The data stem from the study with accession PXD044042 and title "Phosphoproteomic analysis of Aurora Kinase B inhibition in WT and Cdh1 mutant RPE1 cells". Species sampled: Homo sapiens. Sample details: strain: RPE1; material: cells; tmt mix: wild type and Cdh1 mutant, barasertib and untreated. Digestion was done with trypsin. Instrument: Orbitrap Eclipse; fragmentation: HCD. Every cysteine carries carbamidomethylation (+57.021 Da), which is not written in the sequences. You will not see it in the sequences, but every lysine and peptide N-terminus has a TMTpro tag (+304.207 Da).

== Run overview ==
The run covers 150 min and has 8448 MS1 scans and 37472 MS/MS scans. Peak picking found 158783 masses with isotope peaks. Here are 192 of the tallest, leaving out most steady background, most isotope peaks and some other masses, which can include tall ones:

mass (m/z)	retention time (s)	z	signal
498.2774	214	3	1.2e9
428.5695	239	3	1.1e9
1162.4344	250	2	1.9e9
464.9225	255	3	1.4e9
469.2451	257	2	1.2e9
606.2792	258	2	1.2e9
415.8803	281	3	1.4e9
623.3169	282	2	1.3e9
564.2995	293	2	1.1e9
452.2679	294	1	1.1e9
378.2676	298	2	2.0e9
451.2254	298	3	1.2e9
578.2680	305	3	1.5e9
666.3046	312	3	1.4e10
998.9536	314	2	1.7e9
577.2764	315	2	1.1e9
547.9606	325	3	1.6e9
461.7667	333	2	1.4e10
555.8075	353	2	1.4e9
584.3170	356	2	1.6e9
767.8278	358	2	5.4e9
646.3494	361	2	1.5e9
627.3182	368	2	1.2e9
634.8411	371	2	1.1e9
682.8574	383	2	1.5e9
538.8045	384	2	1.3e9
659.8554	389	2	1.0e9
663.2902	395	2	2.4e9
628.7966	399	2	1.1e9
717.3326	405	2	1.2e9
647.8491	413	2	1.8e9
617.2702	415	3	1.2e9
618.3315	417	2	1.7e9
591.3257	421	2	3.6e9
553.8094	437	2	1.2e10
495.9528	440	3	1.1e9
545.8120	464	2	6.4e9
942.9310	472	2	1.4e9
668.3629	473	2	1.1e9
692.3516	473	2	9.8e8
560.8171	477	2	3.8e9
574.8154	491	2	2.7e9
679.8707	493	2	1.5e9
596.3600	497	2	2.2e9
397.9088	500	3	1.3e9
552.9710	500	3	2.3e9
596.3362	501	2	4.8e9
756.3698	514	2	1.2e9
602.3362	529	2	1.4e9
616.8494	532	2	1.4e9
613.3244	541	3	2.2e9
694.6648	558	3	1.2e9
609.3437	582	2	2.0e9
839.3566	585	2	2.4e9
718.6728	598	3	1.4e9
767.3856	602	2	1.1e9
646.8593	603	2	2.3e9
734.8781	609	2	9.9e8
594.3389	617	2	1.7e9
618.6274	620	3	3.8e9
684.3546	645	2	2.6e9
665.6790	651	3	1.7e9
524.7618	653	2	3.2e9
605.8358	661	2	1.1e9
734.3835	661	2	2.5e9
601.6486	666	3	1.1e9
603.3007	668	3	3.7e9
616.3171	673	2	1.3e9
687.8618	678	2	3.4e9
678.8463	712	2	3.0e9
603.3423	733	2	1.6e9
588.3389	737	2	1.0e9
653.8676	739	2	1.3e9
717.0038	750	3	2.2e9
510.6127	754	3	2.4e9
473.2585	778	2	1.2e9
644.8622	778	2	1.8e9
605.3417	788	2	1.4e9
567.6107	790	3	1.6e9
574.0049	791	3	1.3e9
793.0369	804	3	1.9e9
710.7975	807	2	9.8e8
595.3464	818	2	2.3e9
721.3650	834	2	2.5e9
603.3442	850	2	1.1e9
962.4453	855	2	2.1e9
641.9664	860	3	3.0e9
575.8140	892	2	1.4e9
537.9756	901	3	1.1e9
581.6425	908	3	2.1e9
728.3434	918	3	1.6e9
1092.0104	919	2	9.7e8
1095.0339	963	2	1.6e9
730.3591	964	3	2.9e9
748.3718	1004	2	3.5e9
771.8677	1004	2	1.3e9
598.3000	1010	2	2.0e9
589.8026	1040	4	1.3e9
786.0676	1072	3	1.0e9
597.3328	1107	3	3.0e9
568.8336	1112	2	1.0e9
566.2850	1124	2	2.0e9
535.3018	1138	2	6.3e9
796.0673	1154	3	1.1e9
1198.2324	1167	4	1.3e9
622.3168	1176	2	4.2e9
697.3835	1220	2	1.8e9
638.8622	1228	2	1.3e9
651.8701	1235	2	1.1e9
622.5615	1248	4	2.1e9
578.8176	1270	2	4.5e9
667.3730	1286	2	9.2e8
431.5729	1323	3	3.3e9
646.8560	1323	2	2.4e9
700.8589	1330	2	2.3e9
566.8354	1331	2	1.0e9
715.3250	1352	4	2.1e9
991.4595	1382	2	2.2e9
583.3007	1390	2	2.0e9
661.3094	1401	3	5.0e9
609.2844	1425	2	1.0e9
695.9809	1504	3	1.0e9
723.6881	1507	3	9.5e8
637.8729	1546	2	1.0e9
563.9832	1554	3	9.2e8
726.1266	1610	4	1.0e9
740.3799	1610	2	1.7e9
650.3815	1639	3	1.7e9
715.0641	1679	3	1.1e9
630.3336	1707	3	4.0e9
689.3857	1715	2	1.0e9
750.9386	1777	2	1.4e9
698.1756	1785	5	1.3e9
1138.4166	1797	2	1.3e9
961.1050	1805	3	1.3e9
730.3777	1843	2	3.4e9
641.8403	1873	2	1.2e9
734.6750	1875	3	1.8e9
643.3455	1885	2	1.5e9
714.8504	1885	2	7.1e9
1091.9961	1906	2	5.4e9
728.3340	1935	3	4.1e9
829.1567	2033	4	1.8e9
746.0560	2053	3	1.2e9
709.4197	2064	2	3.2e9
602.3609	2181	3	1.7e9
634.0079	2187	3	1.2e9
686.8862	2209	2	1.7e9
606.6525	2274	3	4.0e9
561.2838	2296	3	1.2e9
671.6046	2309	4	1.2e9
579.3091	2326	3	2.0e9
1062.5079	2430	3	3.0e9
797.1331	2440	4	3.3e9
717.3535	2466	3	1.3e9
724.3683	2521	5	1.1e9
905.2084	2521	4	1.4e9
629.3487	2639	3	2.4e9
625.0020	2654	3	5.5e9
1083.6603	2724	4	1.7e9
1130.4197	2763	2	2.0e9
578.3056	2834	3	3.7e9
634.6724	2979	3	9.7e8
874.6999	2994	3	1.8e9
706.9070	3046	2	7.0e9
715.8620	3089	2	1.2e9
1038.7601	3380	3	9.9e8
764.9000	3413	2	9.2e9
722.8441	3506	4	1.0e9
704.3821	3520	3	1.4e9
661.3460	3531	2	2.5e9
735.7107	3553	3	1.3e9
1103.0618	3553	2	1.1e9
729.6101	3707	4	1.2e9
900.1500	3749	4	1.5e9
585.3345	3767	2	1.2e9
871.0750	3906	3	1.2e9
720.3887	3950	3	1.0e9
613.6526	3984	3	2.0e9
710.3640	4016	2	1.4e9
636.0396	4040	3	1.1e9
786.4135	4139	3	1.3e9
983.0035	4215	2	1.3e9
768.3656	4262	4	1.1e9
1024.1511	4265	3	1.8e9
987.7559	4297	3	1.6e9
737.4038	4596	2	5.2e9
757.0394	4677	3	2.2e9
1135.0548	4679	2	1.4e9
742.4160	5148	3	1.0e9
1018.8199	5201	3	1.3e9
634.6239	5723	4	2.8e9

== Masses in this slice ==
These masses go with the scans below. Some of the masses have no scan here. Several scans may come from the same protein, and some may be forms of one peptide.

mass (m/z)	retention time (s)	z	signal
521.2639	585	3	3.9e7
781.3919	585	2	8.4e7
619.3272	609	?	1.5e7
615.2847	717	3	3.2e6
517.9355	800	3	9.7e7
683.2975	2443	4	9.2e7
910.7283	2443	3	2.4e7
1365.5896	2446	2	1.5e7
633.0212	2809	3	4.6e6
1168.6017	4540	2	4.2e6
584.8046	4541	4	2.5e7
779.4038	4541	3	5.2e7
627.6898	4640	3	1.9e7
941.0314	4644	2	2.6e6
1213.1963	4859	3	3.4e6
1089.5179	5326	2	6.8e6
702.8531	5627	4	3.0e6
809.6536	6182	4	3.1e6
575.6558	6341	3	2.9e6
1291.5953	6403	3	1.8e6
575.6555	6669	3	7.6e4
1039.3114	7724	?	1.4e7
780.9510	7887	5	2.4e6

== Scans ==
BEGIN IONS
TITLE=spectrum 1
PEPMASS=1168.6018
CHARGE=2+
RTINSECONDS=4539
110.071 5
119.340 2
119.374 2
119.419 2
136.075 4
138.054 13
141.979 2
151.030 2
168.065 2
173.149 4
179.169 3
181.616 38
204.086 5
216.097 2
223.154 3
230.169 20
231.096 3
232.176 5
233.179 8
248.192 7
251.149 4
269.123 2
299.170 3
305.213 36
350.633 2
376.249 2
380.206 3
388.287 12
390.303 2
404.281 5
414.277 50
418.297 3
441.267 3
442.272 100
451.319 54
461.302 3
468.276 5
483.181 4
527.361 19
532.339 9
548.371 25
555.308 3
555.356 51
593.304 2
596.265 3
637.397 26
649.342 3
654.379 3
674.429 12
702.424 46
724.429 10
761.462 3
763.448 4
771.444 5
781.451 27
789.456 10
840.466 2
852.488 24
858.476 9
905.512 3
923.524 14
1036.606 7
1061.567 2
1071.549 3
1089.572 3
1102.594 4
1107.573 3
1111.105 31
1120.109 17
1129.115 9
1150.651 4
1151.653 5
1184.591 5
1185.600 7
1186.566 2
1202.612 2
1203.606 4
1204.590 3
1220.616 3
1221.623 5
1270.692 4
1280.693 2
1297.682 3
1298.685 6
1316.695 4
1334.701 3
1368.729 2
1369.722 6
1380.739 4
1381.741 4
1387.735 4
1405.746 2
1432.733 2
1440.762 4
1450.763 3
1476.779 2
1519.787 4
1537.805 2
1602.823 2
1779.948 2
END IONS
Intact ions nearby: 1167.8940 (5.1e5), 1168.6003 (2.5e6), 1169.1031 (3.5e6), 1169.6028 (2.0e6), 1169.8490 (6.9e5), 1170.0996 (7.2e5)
Best hit: HLFSS(ph)TENLAAGSWK
Probability correct: 95%
From: Rab11 family-interacting protein 1 (RAB11FIP1, Q6WKZ4)
Labelled peaks: 442.272: b1+ | 451.319: y1+ | 555.356: b2+ | 414.277: a1+ | 702.424: b3+ | 305.213: intact tag | 781.451: y4+ | 637.397: y2+ | 852.488: y5+ | 527.361: a2+ | 923.524: y6+ | 674.429: a3+ | 789.456: b4+ | 724.429: y3+ | 858.476: b5-H3PO4+ | 1036.606: y7+ | 110.071: imm(H) | 771.444: b4-H2O+ | 1151.653: y8+ M+1 | 1150.651: y8+ | 1381.741: y10+ M+1 | 1380.739: y10+ | 231.096: internal TE | 761.462: a4+ | 299.170: internal NLA | 905.512: y6-H2O+ | 1202.612: b8-H3PO4+ | 216.097: internal AGS

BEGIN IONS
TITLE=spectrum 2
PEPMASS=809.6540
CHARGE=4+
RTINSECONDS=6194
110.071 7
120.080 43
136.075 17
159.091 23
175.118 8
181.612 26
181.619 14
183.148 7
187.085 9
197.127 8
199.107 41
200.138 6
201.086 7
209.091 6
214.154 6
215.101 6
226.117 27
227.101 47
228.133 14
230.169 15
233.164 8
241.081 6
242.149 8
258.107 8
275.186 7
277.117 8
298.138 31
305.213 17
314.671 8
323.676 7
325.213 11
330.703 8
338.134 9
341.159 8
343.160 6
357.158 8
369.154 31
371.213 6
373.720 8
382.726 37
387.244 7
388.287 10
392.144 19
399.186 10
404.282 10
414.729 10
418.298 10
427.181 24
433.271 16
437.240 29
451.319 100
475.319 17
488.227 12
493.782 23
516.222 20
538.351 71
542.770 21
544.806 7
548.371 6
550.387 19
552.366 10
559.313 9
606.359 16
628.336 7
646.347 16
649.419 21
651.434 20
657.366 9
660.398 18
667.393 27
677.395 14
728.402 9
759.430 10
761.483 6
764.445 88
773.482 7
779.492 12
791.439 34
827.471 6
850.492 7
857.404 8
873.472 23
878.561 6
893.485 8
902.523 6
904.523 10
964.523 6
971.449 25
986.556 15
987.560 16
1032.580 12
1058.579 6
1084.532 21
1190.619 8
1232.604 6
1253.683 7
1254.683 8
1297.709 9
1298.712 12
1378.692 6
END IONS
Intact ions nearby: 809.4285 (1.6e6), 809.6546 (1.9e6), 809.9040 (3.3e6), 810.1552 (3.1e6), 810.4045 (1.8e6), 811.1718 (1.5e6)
Best hit: QGS(ph)SLNLFEDVQITEPEAEPESK
Probability correct: 85%
Competing matches: QGSS(ph)LNLFEDVQITEPEAEPESK (confidence 15%)
Too few site-determining ions to place the modification firmly.
From: Rab11 family-interacting protein 1 (RAB11FIP1, Q6WKZ4)
Labelled peaks under the best match: 451.319: y1+ | 764.445: y4+ | 538.351: y2+ | 120.080: imm(F) | 382.726: y4++ | 298.138: internal PEA | 667.393: y3+ | 971.449: b6+ | 427.181: internal EPEA | 873.472: b6-H3PO4+ | 1084.532: b7+ | 392.144: internal FED | 305.213: intact tag | 433.271: b1+ | 646.347: b4-H3PO4+ | 987.560: b7-H3PO4+ M+1 | 986.556: b7-H3PO4+ | 759.430: b5-H3PO4+ | 559.313: b3-H3PO4+ | 857.404: b5+ | 1190.619: y8+ | 893.485: y5+ | 373.720: y4-H2O++ | 343.160: internal DVQ | 964.523: y6+

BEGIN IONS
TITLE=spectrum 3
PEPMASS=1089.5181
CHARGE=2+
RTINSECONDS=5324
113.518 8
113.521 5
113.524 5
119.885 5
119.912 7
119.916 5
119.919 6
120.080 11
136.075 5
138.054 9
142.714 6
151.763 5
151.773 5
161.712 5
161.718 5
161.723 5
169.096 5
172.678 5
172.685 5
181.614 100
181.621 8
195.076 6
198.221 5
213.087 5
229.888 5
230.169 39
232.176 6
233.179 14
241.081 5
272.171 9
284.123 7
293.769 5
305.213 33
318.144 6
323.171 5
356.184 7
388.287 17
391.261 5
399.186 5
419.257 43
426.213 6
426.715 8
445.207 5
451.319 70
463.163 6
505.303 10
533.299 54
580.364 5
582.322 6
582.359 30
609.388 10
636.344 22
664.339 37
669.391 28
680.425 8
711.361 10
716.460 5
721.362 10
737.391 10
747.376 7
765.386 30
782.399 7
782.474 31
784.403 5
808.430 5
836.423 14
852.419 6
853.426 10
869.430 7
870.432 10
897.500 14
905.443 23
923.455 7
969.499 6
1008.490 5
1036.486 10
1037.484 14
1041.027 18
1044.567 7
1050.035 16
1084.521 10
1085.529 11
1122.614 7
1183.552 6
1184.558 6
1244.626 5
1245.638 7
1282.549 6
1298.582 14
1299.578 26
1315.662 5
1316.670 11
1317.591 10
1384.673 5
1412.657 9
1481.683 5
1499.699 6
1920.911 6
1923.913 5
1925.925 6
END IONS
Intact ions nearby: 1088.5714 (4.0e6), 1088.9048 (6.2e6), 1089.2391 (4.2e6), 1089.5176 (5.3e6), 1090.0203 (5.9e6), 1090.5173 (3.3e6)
Best hit: NNMTAS(ph)MFDLSMK
Probability correct: 99%
From: Rab11 family-interacting protein 1 (RAB11FIP1, Q6WKZ4) (or a close relative)
Labelled peaks: 451.319: y1+ | 533.299: b2+ | 419.257: b1+ | 664.339: b3+ | 305.213: intact tag | 782.474: y4+ | 582.359: y2+ | 765.386: b4+ | 669.391: y3+ | 905.443: b6-H3PO4+ | 636.344: a3+ | 897.500: y5+ | 836.423: b5+ | 1298.582: b9-H3PO4+ | 120.080: imm(F) | 505.303: a2+ | 737.391: a4+ | 1036.486: b7-H3PO4+ | 1044.567: y6+ | 1245.638: y8-H3PO4+ M+1 | 747.376: b4-H2O+ | 1184.558: b8-H3PO4+ M+1 | 1183.552: b8-H3PO4+ | 808.430: a5+ | 391.261: a1+ | 1244.626: y8-H3PO4+ | 1315.662: y9-H3PO4+

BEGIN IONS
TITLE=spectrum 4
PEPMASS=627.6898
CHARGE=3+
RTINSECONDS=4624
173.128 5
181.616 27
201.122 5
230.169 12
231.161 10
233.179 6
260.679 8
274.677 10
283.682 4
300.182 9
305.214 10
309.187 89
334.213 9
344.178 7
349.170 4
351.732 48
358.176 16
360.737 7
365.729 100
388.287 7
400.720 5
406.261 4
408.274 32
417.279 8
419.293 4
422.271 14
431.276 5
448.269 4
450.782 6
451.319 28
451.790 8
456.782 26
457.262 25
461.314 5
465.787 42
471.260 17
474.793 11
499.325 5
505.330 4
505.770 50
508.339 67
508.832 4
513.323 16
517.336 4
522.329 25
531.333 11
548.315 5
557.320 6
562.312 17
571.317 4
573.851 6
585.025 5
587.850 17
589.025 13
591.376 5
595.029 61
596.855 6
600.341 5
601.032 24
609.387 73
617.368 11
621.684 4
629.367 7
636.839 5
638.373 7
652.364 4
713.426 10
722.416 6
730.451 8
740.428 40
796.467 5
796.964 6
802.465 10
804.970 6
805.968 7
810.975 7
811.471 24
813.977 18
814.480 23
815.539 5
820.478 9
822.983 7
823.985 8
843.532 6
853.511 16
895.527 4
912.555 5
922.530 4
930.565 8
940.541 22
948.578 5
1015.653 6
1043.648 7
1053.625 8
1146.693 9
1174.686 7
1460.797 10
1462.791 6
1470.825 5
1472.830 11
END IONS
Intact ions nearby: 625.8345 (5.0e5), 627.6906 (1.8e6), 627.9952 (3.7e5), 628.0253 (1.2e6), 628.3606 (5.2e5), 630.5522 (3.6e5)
Best hit: RSS(ph)LLSLMTGK
Probability correct: 90%
Competing matches: RS(ph)SLLSLMTGK (confidence 5%)
Too few site-determining ions to place the modification firmly.
From: Rab11 family-interacting protein 1 (RAB11FIP1, Q6WKZ4)
Labelled peaks under the best match: 365.729: b4-H3PO4++ | 309.187: b3-H3PO4++ | 609.387: y3+ | 508.339: y2+ | 595.029: precursor-H3PO4+++ | 505.770: b6-H2O++ | 465.787: b6-H3PO4++ | 740.428: y4+ | 451.319: y1+ | 522.329: b7-H3PO4++ | 940.541: y6+ | 471.260: b5++ | 587.850: b8-H3PO4++ | 562.312: b7-H2O++ | 853.511: y5+ | 358.176: b3++ | 422.271: b5-H3PO4++ | 617.368: b3-H3PO4+ | 231.161: b1++ | 305.214: intact tag | 274.677: b2++ | 730.451: b4-H3PO4+ | 930.565: b6-H3PO4+ | 1053.625: y7+ | 1043.648: b7-H3PO4+ | 638.373: b9-H3PO4++ | 1174.686: b8-H3PO4+ | 722.416: y4-H2O+ | 843.532: b5-H3PO4+ | 461.314: b1+ | 591.376: y3-H2O+ | 201.122: internal LS | 173.128: internal LS-CO | 636.839: b8++ | 349.170: b3-H2O++ | 571.317: b7++ | 922.530: y6-H2O+ | 621.684: precursor-H2O+++

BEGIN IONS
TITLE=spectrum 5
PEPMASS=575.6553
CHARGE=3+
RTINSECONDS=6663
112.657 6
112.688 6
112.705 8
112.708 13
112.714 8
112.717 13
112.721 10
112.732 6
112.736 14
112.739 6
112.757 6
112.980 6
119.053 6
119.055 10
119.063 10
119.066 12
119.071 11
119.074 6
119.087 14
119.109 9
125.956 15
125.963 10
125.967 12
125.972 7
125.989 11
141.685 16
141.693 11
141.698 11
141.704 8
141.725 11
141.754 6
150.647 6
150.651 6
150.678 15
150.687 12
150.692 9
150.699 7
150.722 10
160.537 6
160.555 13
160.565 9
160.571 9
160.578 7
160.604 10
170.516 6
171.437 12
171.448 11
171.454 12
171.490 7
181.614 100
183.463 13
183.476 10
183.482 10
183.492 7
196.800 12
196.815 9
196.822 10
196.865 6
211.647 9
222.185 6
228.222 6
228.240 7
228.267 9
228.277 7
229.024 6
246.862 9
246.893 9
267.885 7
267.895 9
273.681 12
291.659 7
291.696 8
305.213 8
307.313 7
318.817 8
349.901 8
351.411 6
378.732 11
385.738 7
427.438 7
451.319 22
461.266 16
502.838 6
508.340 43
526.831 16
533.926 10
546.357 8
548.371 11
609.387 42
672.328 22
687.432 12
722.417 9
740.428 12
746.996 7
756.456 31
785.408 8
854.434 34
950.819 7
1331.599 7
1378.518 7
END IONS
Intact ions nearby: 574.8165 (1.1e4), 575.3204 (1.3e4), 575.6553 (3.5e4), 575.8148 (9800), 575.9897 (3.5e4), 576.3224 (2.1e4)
Compared with scan 4, the neutral mass is about 156.10 Da lighter. Recurring here: scan 4's y1+, y2+, y3+ and y4+.
Best hit: SS(ph)LLSLMTGK
Probability correct: 70%
Competing matches: S(ph)SLLSLMTGK (confidence 30%)
Too few site-determining ions to place the modification firmly.
From: Rab11 family-interacting protein 1 (RAB11FIP1, Q6WKZ4)
Labelled peaks under the best match: 508.340: y2+ | 609.387: y3+ | 854.434: b5-H2O+ | 672.328: b3+ | 451.319: y1+ | 461.266: b2-H3PO4+ | 687.432: b4-H3PO4+ | 740.428: y4+ | 722.417: y4-H2O+ | 305.213: intact tag | 785.408: b4+

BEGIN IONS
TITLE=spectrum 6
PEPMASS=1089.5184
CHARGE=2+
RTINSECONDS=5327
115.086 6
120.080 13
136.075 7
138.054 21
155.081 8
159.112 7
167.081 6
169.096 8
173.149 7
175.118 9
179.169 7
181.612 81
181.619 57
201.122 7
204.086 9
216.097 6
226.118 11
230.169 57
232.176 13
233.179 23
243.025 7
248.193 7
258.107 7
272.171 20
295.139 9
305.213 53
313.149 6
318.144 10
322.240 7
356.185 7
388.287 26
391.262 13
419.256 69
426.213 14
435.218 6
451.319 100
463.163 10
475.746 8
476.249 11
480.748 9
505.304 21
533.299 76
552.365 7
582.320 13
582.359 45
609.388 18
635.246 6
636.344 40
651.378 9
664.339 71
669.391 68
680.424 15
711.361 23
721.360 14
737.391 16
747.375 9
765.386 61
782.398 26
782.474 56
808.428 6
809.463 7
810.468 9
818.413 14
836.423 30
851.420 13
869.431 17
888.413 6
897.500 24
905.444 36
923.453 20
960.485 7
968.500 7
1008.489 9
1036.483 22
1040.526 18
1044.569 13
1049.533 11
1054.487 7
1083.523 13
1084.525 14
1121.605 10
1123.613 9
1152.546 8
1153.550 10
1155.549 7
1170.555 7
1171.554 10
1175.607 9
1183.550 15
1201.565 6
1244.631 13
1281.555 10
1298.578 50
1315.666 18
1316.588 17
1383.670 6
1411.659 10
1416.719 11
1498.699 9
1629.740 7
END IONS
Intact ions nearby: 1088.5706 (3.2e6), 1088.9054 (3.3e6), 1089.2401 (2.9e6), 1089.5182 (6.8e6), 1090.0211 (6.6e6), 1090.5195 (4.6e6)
Same precursor as scan 3 and at about the same time. The peaks in common include scan 3's b4+, b5+, y1+, y2+, y3+, y4+, y5+ and y6+.
Best hit: NNMTAS(ph)MFDLSMK
Probability correct: 99%
From: Rab11 family-interacting protein 1 (RAB11FIP1, Q6WKZ4) (or a close relative)
Labelled peaks: 451.319: y1+ | 533.299: b2+ | 664.339: b3+ | 419.256: b1+ | 669.391: y3+ | 765.386: b4+ | 782.474: y4+ | 305.213: intact tag | 1298.578: b9-H3PO4+ | 582.359: y2+ | 636.344: a3+ | 905.444: b6-H3PO4+ | 836.423: b5+ | 897.500: y5+ | 1036.483: b7-H3PO4+ | 505.304: a2+ | 1040.526: precursor-H3PO4++ | 1315.666: y9-H3PO4+ | 737.391: a4+ | 1183.550: b8-H3PO4+ | 818.413: b5-H2O+ | 1044.569: y6+ | 120.080: imm(F) | 1244.631: y8-H3PO4+ | 391.262: a1+ | 1416.719: y10-H3PO4+ | 1411.659: b10-H3PO4+ | 1175.607: y7+ | 747.375: b4-H2O+ | 1498.699: b11-H3PO4+ | 651.378: y3-H2O+ | 1629.740: b12-H3PO4+ | 201.122: internal LS | 808.428: a5+
Probably co-isolated: NYEASVDSLTFSVVTGPAPSQEAGTK (3+, m/z 1088.57): 552.365: y2+ | 582.320: b2+ | 609.388: y3+ | 680.424: y4+ | 711.361: b3+ | 782.398: b4+ | 809.463: y5+ | 869.431: b5+ | 968.500: b6+ | 1083.523: b7+ | 1121.605: y8+ | 1170.555: b8+

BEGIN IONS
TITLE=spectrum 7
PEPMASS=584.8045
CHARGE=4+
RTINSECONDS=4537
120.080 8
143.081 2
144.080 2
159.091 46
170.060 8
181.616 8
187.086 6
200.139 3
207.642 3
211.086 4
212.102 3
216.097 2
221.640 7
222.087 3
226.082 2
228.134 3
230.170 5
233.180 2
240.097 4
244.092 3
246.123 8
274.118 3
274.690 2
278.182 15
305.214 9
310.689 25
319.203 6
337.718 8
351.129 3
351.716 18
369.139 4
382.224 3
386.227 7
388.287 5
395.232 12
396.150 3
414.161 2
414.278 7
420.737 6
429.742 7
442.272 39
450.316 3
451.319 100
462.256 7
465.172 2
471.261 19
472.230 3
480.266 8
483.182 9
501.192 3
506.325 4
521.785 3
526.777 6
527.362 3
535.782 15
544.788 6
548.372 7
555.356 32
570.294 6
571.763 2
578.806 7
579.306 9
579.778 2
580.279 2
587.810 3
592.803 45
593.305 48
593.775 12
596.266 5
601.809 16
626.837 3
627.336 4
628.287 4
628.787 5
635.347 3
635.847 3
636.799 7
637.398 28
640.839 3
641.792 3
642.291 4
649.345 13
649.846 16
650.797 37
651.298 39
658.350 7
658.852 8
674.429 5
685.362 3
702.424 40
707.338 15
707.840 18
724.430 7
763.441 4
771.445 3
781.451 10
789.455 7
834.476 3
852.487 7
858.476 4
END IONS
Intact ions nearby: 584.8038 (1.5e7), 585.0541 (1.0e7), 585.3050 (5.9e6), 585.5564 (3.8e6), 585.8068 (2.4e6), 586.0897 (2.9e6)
The same neutral mass as scan 1, in a different charge state and at about the same time. The peaks in common include that scan's b2+, b3+, b4+, y1+, y2+, y3+, y4+ and y5+.
Best hit: HLFSS(ph)TENLAAGSWK
Probability correct: 90%
Competing matches: HLFSST(ph)ENLAAGSWK (confidence 5%)
Too few site-determining ions to place the modification firmly.
From: Rab11 family-interacting protein 1 (RAB11FIP1, Q6WKZ4)
Labelled peaks under the best match: 451.319: y1+ | 159.091: imm(W) | 702.424: b3+ | 442.272: b1+ | 651.298: b8++ M+1 | 650.797: b8++ | 555.356: b2+ | 637.398: y2+ | 310.689: y2-NH3++ | 707.840: b9++ M+1 | 351.716: b3++ | 601.809: b8-H3PO4++ | 278.182: b2++ | 707.338: b9++ | 395.232: b4++ | 593.775: b7++ | 781.451: y4+ | 305.214: intact tag | 480.266: b6-H3PO4++ | 246.123: internal SW-CO | 120.080: imm(F) | 658.852: b9-H3PO4++ M+1 | 724.430: y3+ | 414.278: a1+ | 852.487: y5+ | 658.350: b9-H3PO4++ | 221.640: b1++ | 386.227: b4-H2O++ | 429.742: b5-H3PO4++ | 789.455: b4+ | 544.788: b7-H3PO4++ | 319.203: y2++ | 674.429: a3+ | 642.291: b8-H2O++ M+1 | 763.441: y4-H2O+ | 858.476: b5-H3PO4+ | 382.224: y4-H2O++ | 834.476: y5-H2O+ | 527.362: a2+ | 274.118: internal SW | 200.139: internal NL-CO | 228.134: internal NL | 771.445: b4-H2O+ | 244.092: internal EN | 641.792: b8-H2O++ | 216.097: internal AGS | 226.082: internal EN-H2O | 143.081: internal AA

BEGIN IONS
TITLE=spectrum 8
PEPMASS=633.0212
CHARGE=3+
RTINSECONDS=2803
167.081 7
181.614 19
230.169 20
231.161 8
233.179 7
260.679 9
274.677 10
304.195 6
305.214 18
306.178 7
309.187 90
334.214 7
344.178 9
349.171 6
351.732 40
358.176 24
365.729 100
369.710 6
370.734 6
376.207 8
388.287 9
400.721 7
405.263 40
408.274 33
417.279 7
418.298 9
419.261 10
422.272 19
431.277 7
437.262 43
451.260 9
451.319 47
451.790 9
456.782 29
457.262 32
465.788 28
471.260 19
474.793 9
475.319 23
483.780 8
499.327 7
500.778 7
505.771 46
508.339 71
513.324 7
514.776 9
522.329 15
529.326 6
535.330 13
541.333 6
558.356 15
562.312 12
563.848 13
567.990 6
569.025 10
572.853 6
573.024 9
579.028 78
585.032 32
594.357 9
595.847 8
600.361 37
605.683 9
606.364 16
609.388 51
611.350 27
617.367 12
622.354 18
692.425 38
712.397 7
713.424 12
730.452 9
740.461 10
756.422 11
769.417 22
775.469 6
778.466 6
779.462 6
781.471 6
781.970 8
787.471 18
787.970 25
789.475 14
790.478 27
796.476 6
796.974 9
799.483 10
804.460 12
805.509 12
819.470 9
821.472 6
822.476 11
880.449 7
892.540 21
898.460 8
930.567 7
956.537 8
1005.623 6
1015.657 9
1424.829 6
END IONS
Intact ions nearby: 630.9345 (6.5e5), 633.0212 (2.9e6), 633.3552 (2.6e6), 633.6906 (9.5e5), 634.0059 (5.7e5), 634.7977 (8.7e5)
Relative to scan 4, the neutral mass is about 15.99 Da heavier. The peaks in common include that scan's b1++, b2++, b3++, b5++, y1+, y2+ and y3+. Shifted by that mass: scan 4's y4+ to 756.422, y6+ to 956.537.
Best hit: RSS(ph)LLSLM(ox)TGK
Probability correct: 95%
From: Rab11 family-interacting protein 1 (RAB11FIP1, Q6WKZ4)
Labelled peaks: 365.729: b4-H3PO4++ | 309.187: b3-H3PO4++ | 508.339: y2+ | 609.388: y3+ | 451.319: y1+ | 505.771: b6-H2O++ | 692.425: y4-CH4SO+ | 600.361: precursor-H3PO4+++ | 465.788: b6-H3PO4++ | 358.176: b3++ | 892.540: y6-CH4SO+ | 471.260: b5++ | 422.272: b5-H3PO4++ | 305.214: intact tag | 522.329: b7-H3PO4++ | 562.312: b7-H2O++ | 805.509: y5-CH4SO+ | 617.367: b3-H3PO4+ | 756.422: y4+ | 274.677: b2++ | 730.452: b4-H3PO4+ | 514.776: b6++ | 231.161: b1++ | 956.537: y6+ | 595.847: b8-H3PO4++ | 930.567: b6-H3PO4+ | 369.710: y4-H2O++ | 349.171: b3-H2O++ | 1005.623: y7-CH4SO+

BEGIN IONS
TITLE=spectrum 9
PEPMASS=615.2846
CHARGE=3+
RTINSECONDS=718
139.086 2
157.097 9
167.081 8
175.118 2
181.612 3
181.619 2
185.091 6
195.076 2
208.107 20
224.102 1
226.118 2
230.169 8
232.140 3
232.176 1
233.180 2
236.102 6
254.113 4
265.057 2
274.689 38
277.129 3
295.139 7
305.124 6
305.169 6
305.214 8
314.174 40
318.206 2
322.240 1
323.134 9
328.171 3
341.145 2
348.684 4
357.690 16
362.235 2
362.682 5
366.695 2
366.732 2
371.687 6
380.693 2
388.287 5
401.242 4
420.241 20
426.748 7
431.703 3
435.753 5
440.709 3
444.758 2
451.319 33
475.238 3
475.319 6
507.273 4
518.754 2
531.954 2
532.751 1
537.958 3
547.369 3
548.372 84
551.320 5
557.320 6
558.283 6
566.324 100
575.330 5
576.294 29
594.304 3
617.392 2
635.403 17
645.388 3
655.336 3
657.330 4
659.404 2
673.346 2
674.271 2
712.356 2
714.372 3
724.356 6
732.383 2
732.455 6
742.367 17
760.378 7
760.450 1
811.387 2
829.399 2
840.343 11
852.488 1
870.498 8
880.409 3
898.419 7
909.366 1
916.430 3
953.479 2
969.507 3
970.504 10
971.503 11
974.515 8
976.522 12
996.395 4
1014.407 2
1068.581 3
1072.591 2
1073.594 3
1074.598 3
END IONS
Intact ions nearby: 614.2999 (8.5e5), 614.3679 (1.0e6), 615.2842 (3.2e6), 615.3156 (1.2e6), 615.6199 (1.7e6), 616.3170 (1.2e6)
Best hit: DSS(ph)PSSS(ph)PSPK
Probability correct: 95%
From: Rab11 family-interacting protein 1 (RAB11FIP1, Q6WKZ4)
Labelled peaks: 548.372: y2+ | 274.689: y2++ | 451.319: y1+ | 576.294: b3-H3PO4+ | 420.241: b1+ | 635.403: y3+ | 840.343: b5-H2O+ | 305.214: intact tag | 760.378: b5-H3PO4+ | 732.455: y4+ | 401.242: y5-H3PO4++ | 507.273: b2+ | 318.206: y3++ | 444.758: y6-H3PO4++ | 617.392: y3-H2O+ | 1072.591: y8-H3PO4+ | 366.732: y4++ | 674.271: b3+ | 1014.407: b7-H3PO4+ | 673.346: b4-H3PO4+

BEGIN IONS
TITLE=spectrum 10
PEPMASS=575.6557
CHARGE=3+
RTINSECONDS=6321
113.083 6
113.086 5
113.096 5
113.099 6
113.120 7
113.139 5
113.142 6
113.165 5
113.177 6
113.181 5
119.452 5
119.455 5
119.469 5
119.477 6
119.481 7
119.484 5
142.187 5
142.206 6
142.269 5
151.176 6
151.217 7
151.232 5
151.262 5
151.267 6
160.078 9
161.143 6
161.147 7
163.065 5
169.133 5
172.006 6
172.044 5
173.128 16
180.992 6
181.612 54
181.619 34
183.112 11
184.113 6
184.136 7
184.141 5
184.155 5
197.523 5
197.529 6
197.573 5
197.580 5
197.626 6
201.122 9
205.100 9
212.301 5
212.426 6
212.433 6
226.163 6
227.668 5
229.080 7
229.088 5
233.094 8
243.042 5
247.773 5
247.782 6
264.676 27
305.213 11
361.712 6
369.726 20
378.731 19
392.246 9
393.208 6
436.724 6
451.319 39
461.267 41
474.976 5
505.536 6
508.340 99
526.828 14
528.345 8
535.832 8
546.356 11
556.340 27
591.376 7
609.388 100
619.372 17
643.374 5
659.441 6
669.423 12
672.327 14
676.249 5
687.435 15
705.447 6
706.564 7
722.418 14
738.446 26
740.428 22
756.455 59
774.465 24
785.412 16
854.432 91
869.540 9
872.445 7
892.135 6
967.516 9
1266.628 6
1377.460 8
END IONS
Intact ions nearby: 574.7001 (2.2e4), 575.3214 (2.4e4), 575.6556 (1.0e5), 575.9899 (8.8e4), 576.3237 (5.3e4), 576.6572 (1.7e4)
Against scan 4, this peptide measures about 156.10 Da lighter. Shared peaks include scan 4's y1+, y2+, y3+ and y4+.
Best hit: SS(ph)LLSLMTGK
Probability correct: 98%
From: Rab11 family-interacting protein 1 (RAB11FIP1, Q6WKZ4)
Labelled peaks: 609.388: y3+ | 508.340: y2+ | 854.432: b5-H2O+ | 461.267: b2-H3PO4+ | 451.319: y1+ | 774.465: b5-H3PO4+ | 740.428: y4+ | 785.412: b4+ | 173.128: internal LS-CO | 687.435: b4-H3PO4+ | 722.418: y4-H2O+ | 672.327: b3+ | 183.112: internal LS-H2O | 305.213: intact tag | 967.516: b6-H2O+ | 201.122: internal LS | 392.246: b1+ | 205.100: internal MT-CO | 233.094: internal MT | 591.376: y3-H2O+ | 872.445: b5+ | 361.712: y4-H2O++ | 226.163: y1++

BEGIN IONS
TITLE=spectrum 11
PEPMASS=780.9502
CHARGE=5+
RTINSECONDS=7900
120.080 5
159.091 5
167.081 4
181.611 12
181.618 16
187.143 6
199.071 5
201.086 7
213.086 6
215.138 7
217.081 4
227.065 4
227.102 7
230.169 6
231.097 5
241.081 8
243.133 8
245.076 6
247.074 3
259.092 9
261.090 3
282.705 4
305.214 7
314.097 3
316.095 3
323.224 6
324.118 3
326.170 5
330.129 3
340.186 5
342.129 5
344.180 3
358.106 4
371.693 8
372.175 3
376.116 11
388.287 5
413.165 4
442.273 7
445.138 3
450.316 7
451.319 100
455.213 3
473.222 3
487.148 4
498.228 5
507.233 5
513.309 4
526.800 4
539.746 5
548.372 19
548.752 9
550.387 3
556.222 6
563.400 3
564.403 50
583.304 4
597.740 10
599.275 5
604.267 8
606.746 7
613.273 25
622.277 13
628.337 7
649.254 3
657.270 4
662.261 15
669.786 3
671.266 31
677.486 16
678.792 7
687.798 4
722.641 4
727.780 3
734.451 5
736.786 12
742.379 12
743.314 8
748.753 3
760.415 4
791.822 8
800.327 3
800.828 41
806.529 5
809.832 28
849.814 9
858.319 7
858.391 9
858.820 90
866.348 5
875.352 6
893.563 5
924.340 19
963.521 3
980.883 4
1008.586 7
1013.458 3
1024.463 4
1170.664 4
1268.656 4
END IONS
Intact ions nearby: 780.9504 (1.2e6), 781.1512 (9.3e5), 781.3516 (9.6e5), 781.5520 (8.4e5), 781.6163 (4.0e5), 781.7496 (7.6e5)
Best hit: HADNS(ph)SDTEMEDMIAEETLEEMDSELLK
Probability correct: 60%
Competing matches: HADNSS(ph)DTEMEDMIAEETLEEMDSELLK (confidence 40%)
Too few site-determining ions to place the modification firmly.
From: Polyhomeotic-like protein 3 (PHC3, Q8NDX5)
Labelled peaks under the best match: 451.319: y1+ | 858.820: b12++ | 564.403: y2+ | 671.266: b9++ | 809.832: b12-H3PO4++ | 924.340: b13++ | 677.486: y3+ | 662.261: b9-H2O++ | 622.277: b9-H3PO4++ | 736.786: b10++ | 742.379: b4+ | 376.116: internal MED | 597.740: b8-H2O++ | 259.092: internal EE | 849.814: b12-H2O++ | 241.081: internal EE-H2O | 243.133: internal LE | 371.693: b4++ | 305.214: intact tag | 201.086: internal AE | 442.273: b1+ | 628.337: b3+ | 1008.586: y6+ | 606.746: b8++ | 215.138: internal TL | 245.076: internal ED | 556.222: b7++ | 875.352: b13-H3PO4++ | 213.086: internal TE-H2O | 187.143: internal TL-CO | 806.529: y4+ | 199.071: internal DT-H2O | 507.233: b7-H3PO4++ | 231.097: internal TE | 893.563: y5+ | 326.170: internal ETL-H2O | 513.309: b2+ | 687.798: b10-H3PO4++ | 217.081: internal DT | 282.705: y2++ | 980.883: b14++ | 227.065: internal ED-H2O | 358.106: internal MED-H2O | 261.090: internal EM | 330.129: internal AEE | 247.074: internal DM | 1013.458: b7-H3PO4+ | 372.175: internal LEE | 727.780: b10-H2O++ | 473.222: internal EETL | 344.180: internal ETL

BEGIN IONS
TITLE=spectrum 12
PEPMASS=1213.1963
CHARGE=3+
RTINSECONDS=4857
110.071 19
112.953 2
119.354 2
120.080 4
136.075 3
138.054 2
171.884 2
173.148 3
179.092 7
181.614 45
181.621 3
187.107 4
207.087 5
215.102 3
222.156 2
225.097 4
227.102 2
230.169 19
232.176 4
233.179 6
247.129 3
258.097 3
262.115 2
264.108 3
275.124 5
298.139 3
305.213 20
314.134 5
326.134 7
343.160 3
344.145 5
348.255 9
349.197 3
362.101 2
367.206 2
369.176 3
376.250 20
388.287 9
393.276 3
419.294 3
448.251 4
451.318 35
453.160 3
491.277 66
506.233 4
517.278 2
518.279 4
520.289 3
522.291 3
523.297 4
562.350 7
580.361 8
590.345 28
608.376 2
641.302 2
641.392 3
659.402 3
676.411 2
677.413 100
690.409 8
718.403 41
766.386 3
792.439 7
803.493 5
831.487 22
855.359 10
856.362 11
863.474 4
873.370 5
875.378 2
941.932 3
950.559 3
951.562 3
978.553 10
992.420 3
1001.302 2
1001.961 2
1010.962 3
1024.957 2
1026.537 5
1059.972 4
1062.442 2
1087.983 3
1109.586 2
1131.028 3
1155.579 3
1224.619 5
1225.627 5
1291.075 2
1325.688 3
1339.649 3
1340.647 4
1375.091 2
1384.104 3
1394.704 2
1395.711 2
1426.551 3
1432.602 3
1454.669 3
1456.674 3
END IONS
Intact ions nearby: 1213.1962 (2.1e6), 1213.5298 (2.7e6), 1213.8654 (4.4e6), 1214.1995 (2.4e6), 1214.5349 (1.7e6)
Best hit: ADVQLFMDDDS(ph)YSHHS(ph)GLEYADPEK
Probability correct: 40%
Competing matches: ADVQLFMDDDSYS(ph)HHS(ph)GLEYADPEK (confidence 35%); ADVQLFMDDDSY(ph)SHHS(ph)GLEYADPEK (confidence 25%)
Too few site-determining ions to place the modification firmly.
From: Caveolin-2 (CAV2, P51636)
Labelled peaks under the best match: 677.413: y3+ | 491.277: b2+ | 718.403: b4+ | 451.318: y1+ | 590.345: b3+ | 831.487: b5+ | 305.213: intact tag | 376.250: b1+ | 110.071: imm(H) | 978.553: b6+ | 348.255: a1+ | 690.409: a4+ | 580.361: y2+ | 792.439: y4+ | 562.350: a3+ | 275.124: internal HH | 207.087: internal SH-H2O | 1225.627: b8+ M+1 | 1224.619: b8+ | 1026.537: y6+ | 803.493: a5+ | 863.474: y5+ | 120.080: imm(F) | 1340.647: b9+ M+1 | 187.107: internal DV-CO | 225.097: internal SH | 659.402: y3-H2O+ | 1325.688: y9+ | 247.129: internal HH-CO | 1339.649: b9+ | 1155.579: y7+ | 766.386: y11-H3PO4++ | 136.075: imm(Y) | 215.102: internal DV | 1454.669: b10+ | 343.160: internal DVQ | 950.559: a6+ | 1395.711: y10-H3PO4+ M+1 | 227.102: internal PE | 362.101: internal MDD | 1394.704: y10-H3PO4+ | 1109.586: b7+

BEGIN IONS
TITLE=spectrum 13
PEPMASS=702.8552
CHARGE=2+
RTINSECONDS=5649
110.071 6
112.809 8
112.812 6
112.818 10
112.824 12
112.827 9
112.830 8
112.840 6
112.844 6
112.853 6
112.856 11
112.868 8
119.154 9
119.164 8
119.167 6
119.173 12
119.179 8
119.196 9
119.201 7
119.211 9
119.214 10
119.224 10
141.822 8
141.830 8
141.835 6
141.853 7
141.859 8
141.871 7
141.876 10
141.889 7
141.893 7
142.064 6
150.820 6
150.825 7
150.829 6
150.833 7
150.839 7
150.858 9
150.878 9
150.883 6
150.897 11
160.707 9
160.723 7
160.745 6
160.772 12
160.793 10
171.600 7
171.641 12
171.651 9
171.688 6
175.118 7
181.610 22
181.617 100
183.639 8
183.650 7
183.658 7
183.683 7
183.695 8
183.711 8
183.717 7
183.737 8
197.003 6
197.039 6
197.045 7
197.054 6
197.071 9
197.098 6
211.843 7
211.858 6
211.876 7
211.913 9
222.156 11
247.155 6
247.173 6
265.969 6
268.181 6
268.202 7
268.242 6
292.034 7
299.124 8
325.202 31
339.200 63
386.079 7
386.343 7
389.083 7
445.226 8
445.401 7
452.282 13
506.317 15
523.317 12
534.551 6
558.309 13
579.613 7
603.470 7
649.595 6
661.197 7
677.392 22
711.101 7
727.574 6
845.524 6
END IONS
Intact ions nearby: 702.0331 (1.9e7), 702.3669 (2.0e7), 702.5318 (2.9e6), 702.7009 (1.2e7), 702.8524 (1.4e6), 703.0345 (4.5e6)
Best hit: unidentified

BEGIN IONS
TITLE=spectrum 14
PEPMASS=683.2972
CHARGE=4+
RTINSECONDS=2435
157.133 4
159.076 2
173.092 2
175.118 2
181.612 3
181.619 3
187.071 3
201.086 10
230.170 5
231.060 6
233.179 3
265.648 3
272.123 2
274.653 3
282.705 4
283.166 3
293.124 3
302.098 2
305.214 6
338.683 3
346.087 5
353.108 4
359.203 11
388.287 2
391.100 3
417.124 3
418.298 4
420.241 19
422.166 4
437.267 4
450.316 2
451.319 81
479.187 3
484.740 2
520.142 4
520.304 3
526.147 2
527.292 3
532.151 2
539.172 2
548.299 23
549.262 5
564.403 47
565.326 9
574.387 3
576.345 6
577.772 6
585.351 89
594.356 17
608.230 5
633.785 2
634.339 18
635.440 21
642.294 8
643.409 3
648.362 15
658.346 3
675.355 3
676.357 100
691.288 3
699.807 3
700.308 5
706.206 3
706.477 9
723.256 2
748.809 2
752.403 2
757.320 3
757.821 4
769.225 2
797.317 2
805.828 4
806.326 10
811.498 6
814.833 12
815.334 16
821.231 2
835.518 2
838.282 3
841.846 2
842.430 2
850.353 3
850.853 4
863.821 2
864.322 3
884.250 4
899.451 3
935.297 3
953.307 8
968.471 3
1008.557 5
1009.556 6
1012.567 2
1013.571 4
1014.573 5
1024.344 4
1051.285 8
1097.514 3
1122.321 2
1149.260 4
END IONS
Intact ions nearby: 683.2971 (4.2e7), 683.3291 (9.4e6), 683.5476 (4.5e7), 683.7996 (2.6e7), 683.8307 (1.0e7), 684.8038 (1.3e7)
Best hit: DQQPS(ph)GS(ph)EGEDDDAEAALK
Probability correct: 99%
From: THUMP domain-containing protein 1 (THUMPD1, Q9NXG2)
Labelled peaks: 676.357: b3+ | 451.319: y1+ | 564.403: y2+ | 548.299: b2+ | 635.440: y3+ | 420.241: b1+ | 648.362: a3+ | 201.086: internal AE | 706.477: y4+ | 305.214: intact tag | 231.060: internal DD | 346.087: internal DDD | 282.705: y2++ | 187.071: internal EG | 520.304: a2+ | 658.346: b3-H2O+ | 417.124: internal GEDD | 899.451: b6-H3PO4+ | 173.092: internal AE-CO | 302.098: internal GED | 842.430: b5-H3PO4+ | 159.076: internal EG-CO | 835.518: y5+ | 272.123: internal AEA

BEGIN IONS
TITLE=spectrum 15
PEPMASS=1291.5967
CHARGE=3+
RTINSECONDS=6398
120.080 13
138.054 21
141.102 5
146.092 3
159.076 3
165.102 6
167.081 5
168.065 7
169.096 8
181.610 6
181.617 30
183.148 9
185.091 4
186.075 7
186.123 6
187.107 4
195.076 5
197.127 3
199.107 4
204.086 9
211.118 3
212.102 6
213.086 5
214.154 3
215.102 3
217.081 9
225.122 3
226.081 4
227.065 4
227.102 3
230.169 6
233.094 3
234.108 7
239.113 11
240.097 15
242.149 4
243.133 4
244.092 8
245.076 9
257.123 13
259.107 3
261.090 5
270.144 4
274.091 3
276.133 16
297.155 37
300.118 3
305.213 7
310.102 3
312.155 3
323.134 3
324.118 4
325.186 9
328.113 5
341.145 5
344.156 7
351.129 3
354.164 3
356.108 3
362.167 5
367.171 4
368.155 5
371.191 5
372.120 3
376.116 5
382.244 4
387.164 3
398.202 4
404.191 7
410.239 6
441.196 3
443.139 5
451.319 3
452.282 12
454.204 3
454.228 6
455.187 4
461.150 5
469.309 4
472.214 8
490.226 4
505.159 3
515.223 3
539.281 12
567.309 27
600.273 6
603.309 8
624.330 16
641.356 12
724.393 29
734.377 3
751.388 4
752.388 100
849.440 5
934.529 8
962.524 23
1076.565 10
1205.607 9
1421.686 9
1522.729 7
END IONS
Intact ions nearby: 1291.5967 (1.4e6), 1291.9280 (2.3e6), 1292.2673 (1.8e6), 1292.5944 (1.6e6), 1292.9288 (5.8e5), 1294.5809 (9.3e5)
Best hit: unknown

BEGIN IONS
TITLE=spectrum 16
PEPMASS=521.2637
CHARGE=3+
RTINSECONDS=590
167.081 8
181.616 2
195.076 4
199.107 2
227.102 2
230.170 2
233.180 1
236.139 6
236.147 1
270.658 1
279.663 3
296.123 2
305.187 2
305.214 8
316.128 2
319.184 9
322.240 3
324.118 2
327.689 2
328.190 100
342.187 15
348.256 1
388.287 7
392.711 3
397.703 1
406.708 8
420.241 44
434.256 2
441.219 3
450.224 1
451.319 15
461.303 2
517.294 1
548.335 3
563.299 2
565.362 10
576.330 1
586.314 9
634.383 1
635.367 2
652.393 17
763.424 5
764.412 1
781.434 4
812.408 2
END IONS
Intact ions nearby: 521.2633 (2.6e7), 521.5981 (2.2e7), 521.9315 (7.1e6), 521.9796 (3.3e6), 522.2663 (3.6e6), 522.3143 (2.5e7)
Best hit: DPS(ph)PESNK
Probability correct: 99%
From: Polyhomeotic-like protein 3 (PHC3, Q8NDX5)
Labelled peaks: 420.241: b1+ | 652.393: y3+ | 451.319: y1+ | 565.362: y2+ | 586.314: b3-H3PO4+ | 305.214: intact tag | 763.424: y4-H2O+ | 781.434: y4+ | 548.335: y2-NH3+ | 635.367: y3-NH3+ | 812.408: b5-H3PO4+ | 517.294: b2+ | 634.383: y3-H2O+ | 764.412: y4-NH3+

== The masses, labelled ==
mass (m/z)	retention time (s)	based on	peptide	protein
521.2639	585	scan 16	DPS(ph)PESNK	PHC3
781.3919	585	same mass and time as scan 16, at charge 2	DPS(ph)PESNK	PHC3
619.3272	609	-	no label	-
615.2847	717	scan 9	DSS(ph)PSSS(ph)PSPK	RAB11FIP1
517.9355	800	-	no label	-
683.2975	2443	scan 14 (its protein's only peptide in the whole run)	DQQPS(ph)GS(ph)EGEDDDAEAALK	THUMPD1 (rests on one peptide)
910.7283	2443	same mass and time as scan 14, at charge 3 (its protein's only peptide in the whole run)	DQQPS(ph)GS(ph)EGEDDDAEAALK	THUMPD1 (rests on one peptide)
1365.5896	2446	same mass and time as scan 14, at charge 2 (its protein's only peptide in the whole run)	DQQPS(ph)GS(ph)EGEDDDAEAALK	THUMPD1 (rests on one peptide)
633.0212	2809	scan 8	RSS(ph)LLSLM(ox)TGK	RAB11FIP1
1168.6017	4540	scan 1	HLFSS(ph)TENLAAGSWK	RAB11FIP1
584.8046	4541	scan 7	HLFSS(ph)TENLAAGSWK (site uncertain)	RAB11FIP1
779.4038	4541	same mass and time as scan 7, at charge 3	HLFSS(ph)TENLAAGSWK (site uncertain)	RAB11FIP1
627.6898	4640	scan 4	RSS(ph)LLSLMTGK (site uncertain)	RAB11FIP1
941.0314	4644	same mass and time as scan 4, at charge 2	RSS(ph)LLSLMTGK (site uncertain)	RAB11FIP1
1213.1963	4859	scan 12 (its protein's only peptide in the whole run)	ADVQLFMDDDS(ph)YSHHS(ph)GLEYADPEK (site uncertain)	CAV2 (rests on one peptide)
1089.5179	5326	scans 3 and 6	NNMTAS(ph)MFDLSMK	RAB11FIP1 (or a close relative)
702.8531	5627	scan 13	no label	-
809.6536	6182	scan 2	QGS(ph)SLNLFEDVQITEPEAEPESK (site uncertain)	RAB11FIP1
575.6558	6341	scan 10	SS(ph)LLSLMTGK	RAB11FIP1
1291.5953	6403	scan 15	no label	-
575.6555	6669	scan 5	SS(ph)LLSLMTGK (site uncertain)	RAB11FIP1
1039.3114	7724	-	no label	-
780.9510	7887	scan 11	HADNS(ph)SDTEMEDMIAEETLEEMDSELLK (site uncertain)	PHC3

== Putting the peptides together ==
- Scans 1, 2, 3, 4, 5, 6, 7, 8, 9 and 10: 6 peptides of Rab11 family-interacting protein 1 (RAB11FIP1, Q6WKZ4). These scans cover residues 151-163, 337-347, 353-367, 433-443 and 498-520 of its 1283 residues. 1 of the peptides could also come from a close relative.
- Scans 11 and 16: 2 peptides of Polyhomeotic-like protein 3 (PHC3, Q8NDX5). These scans cover residues 261-268 and 757-784 of its 983 residues.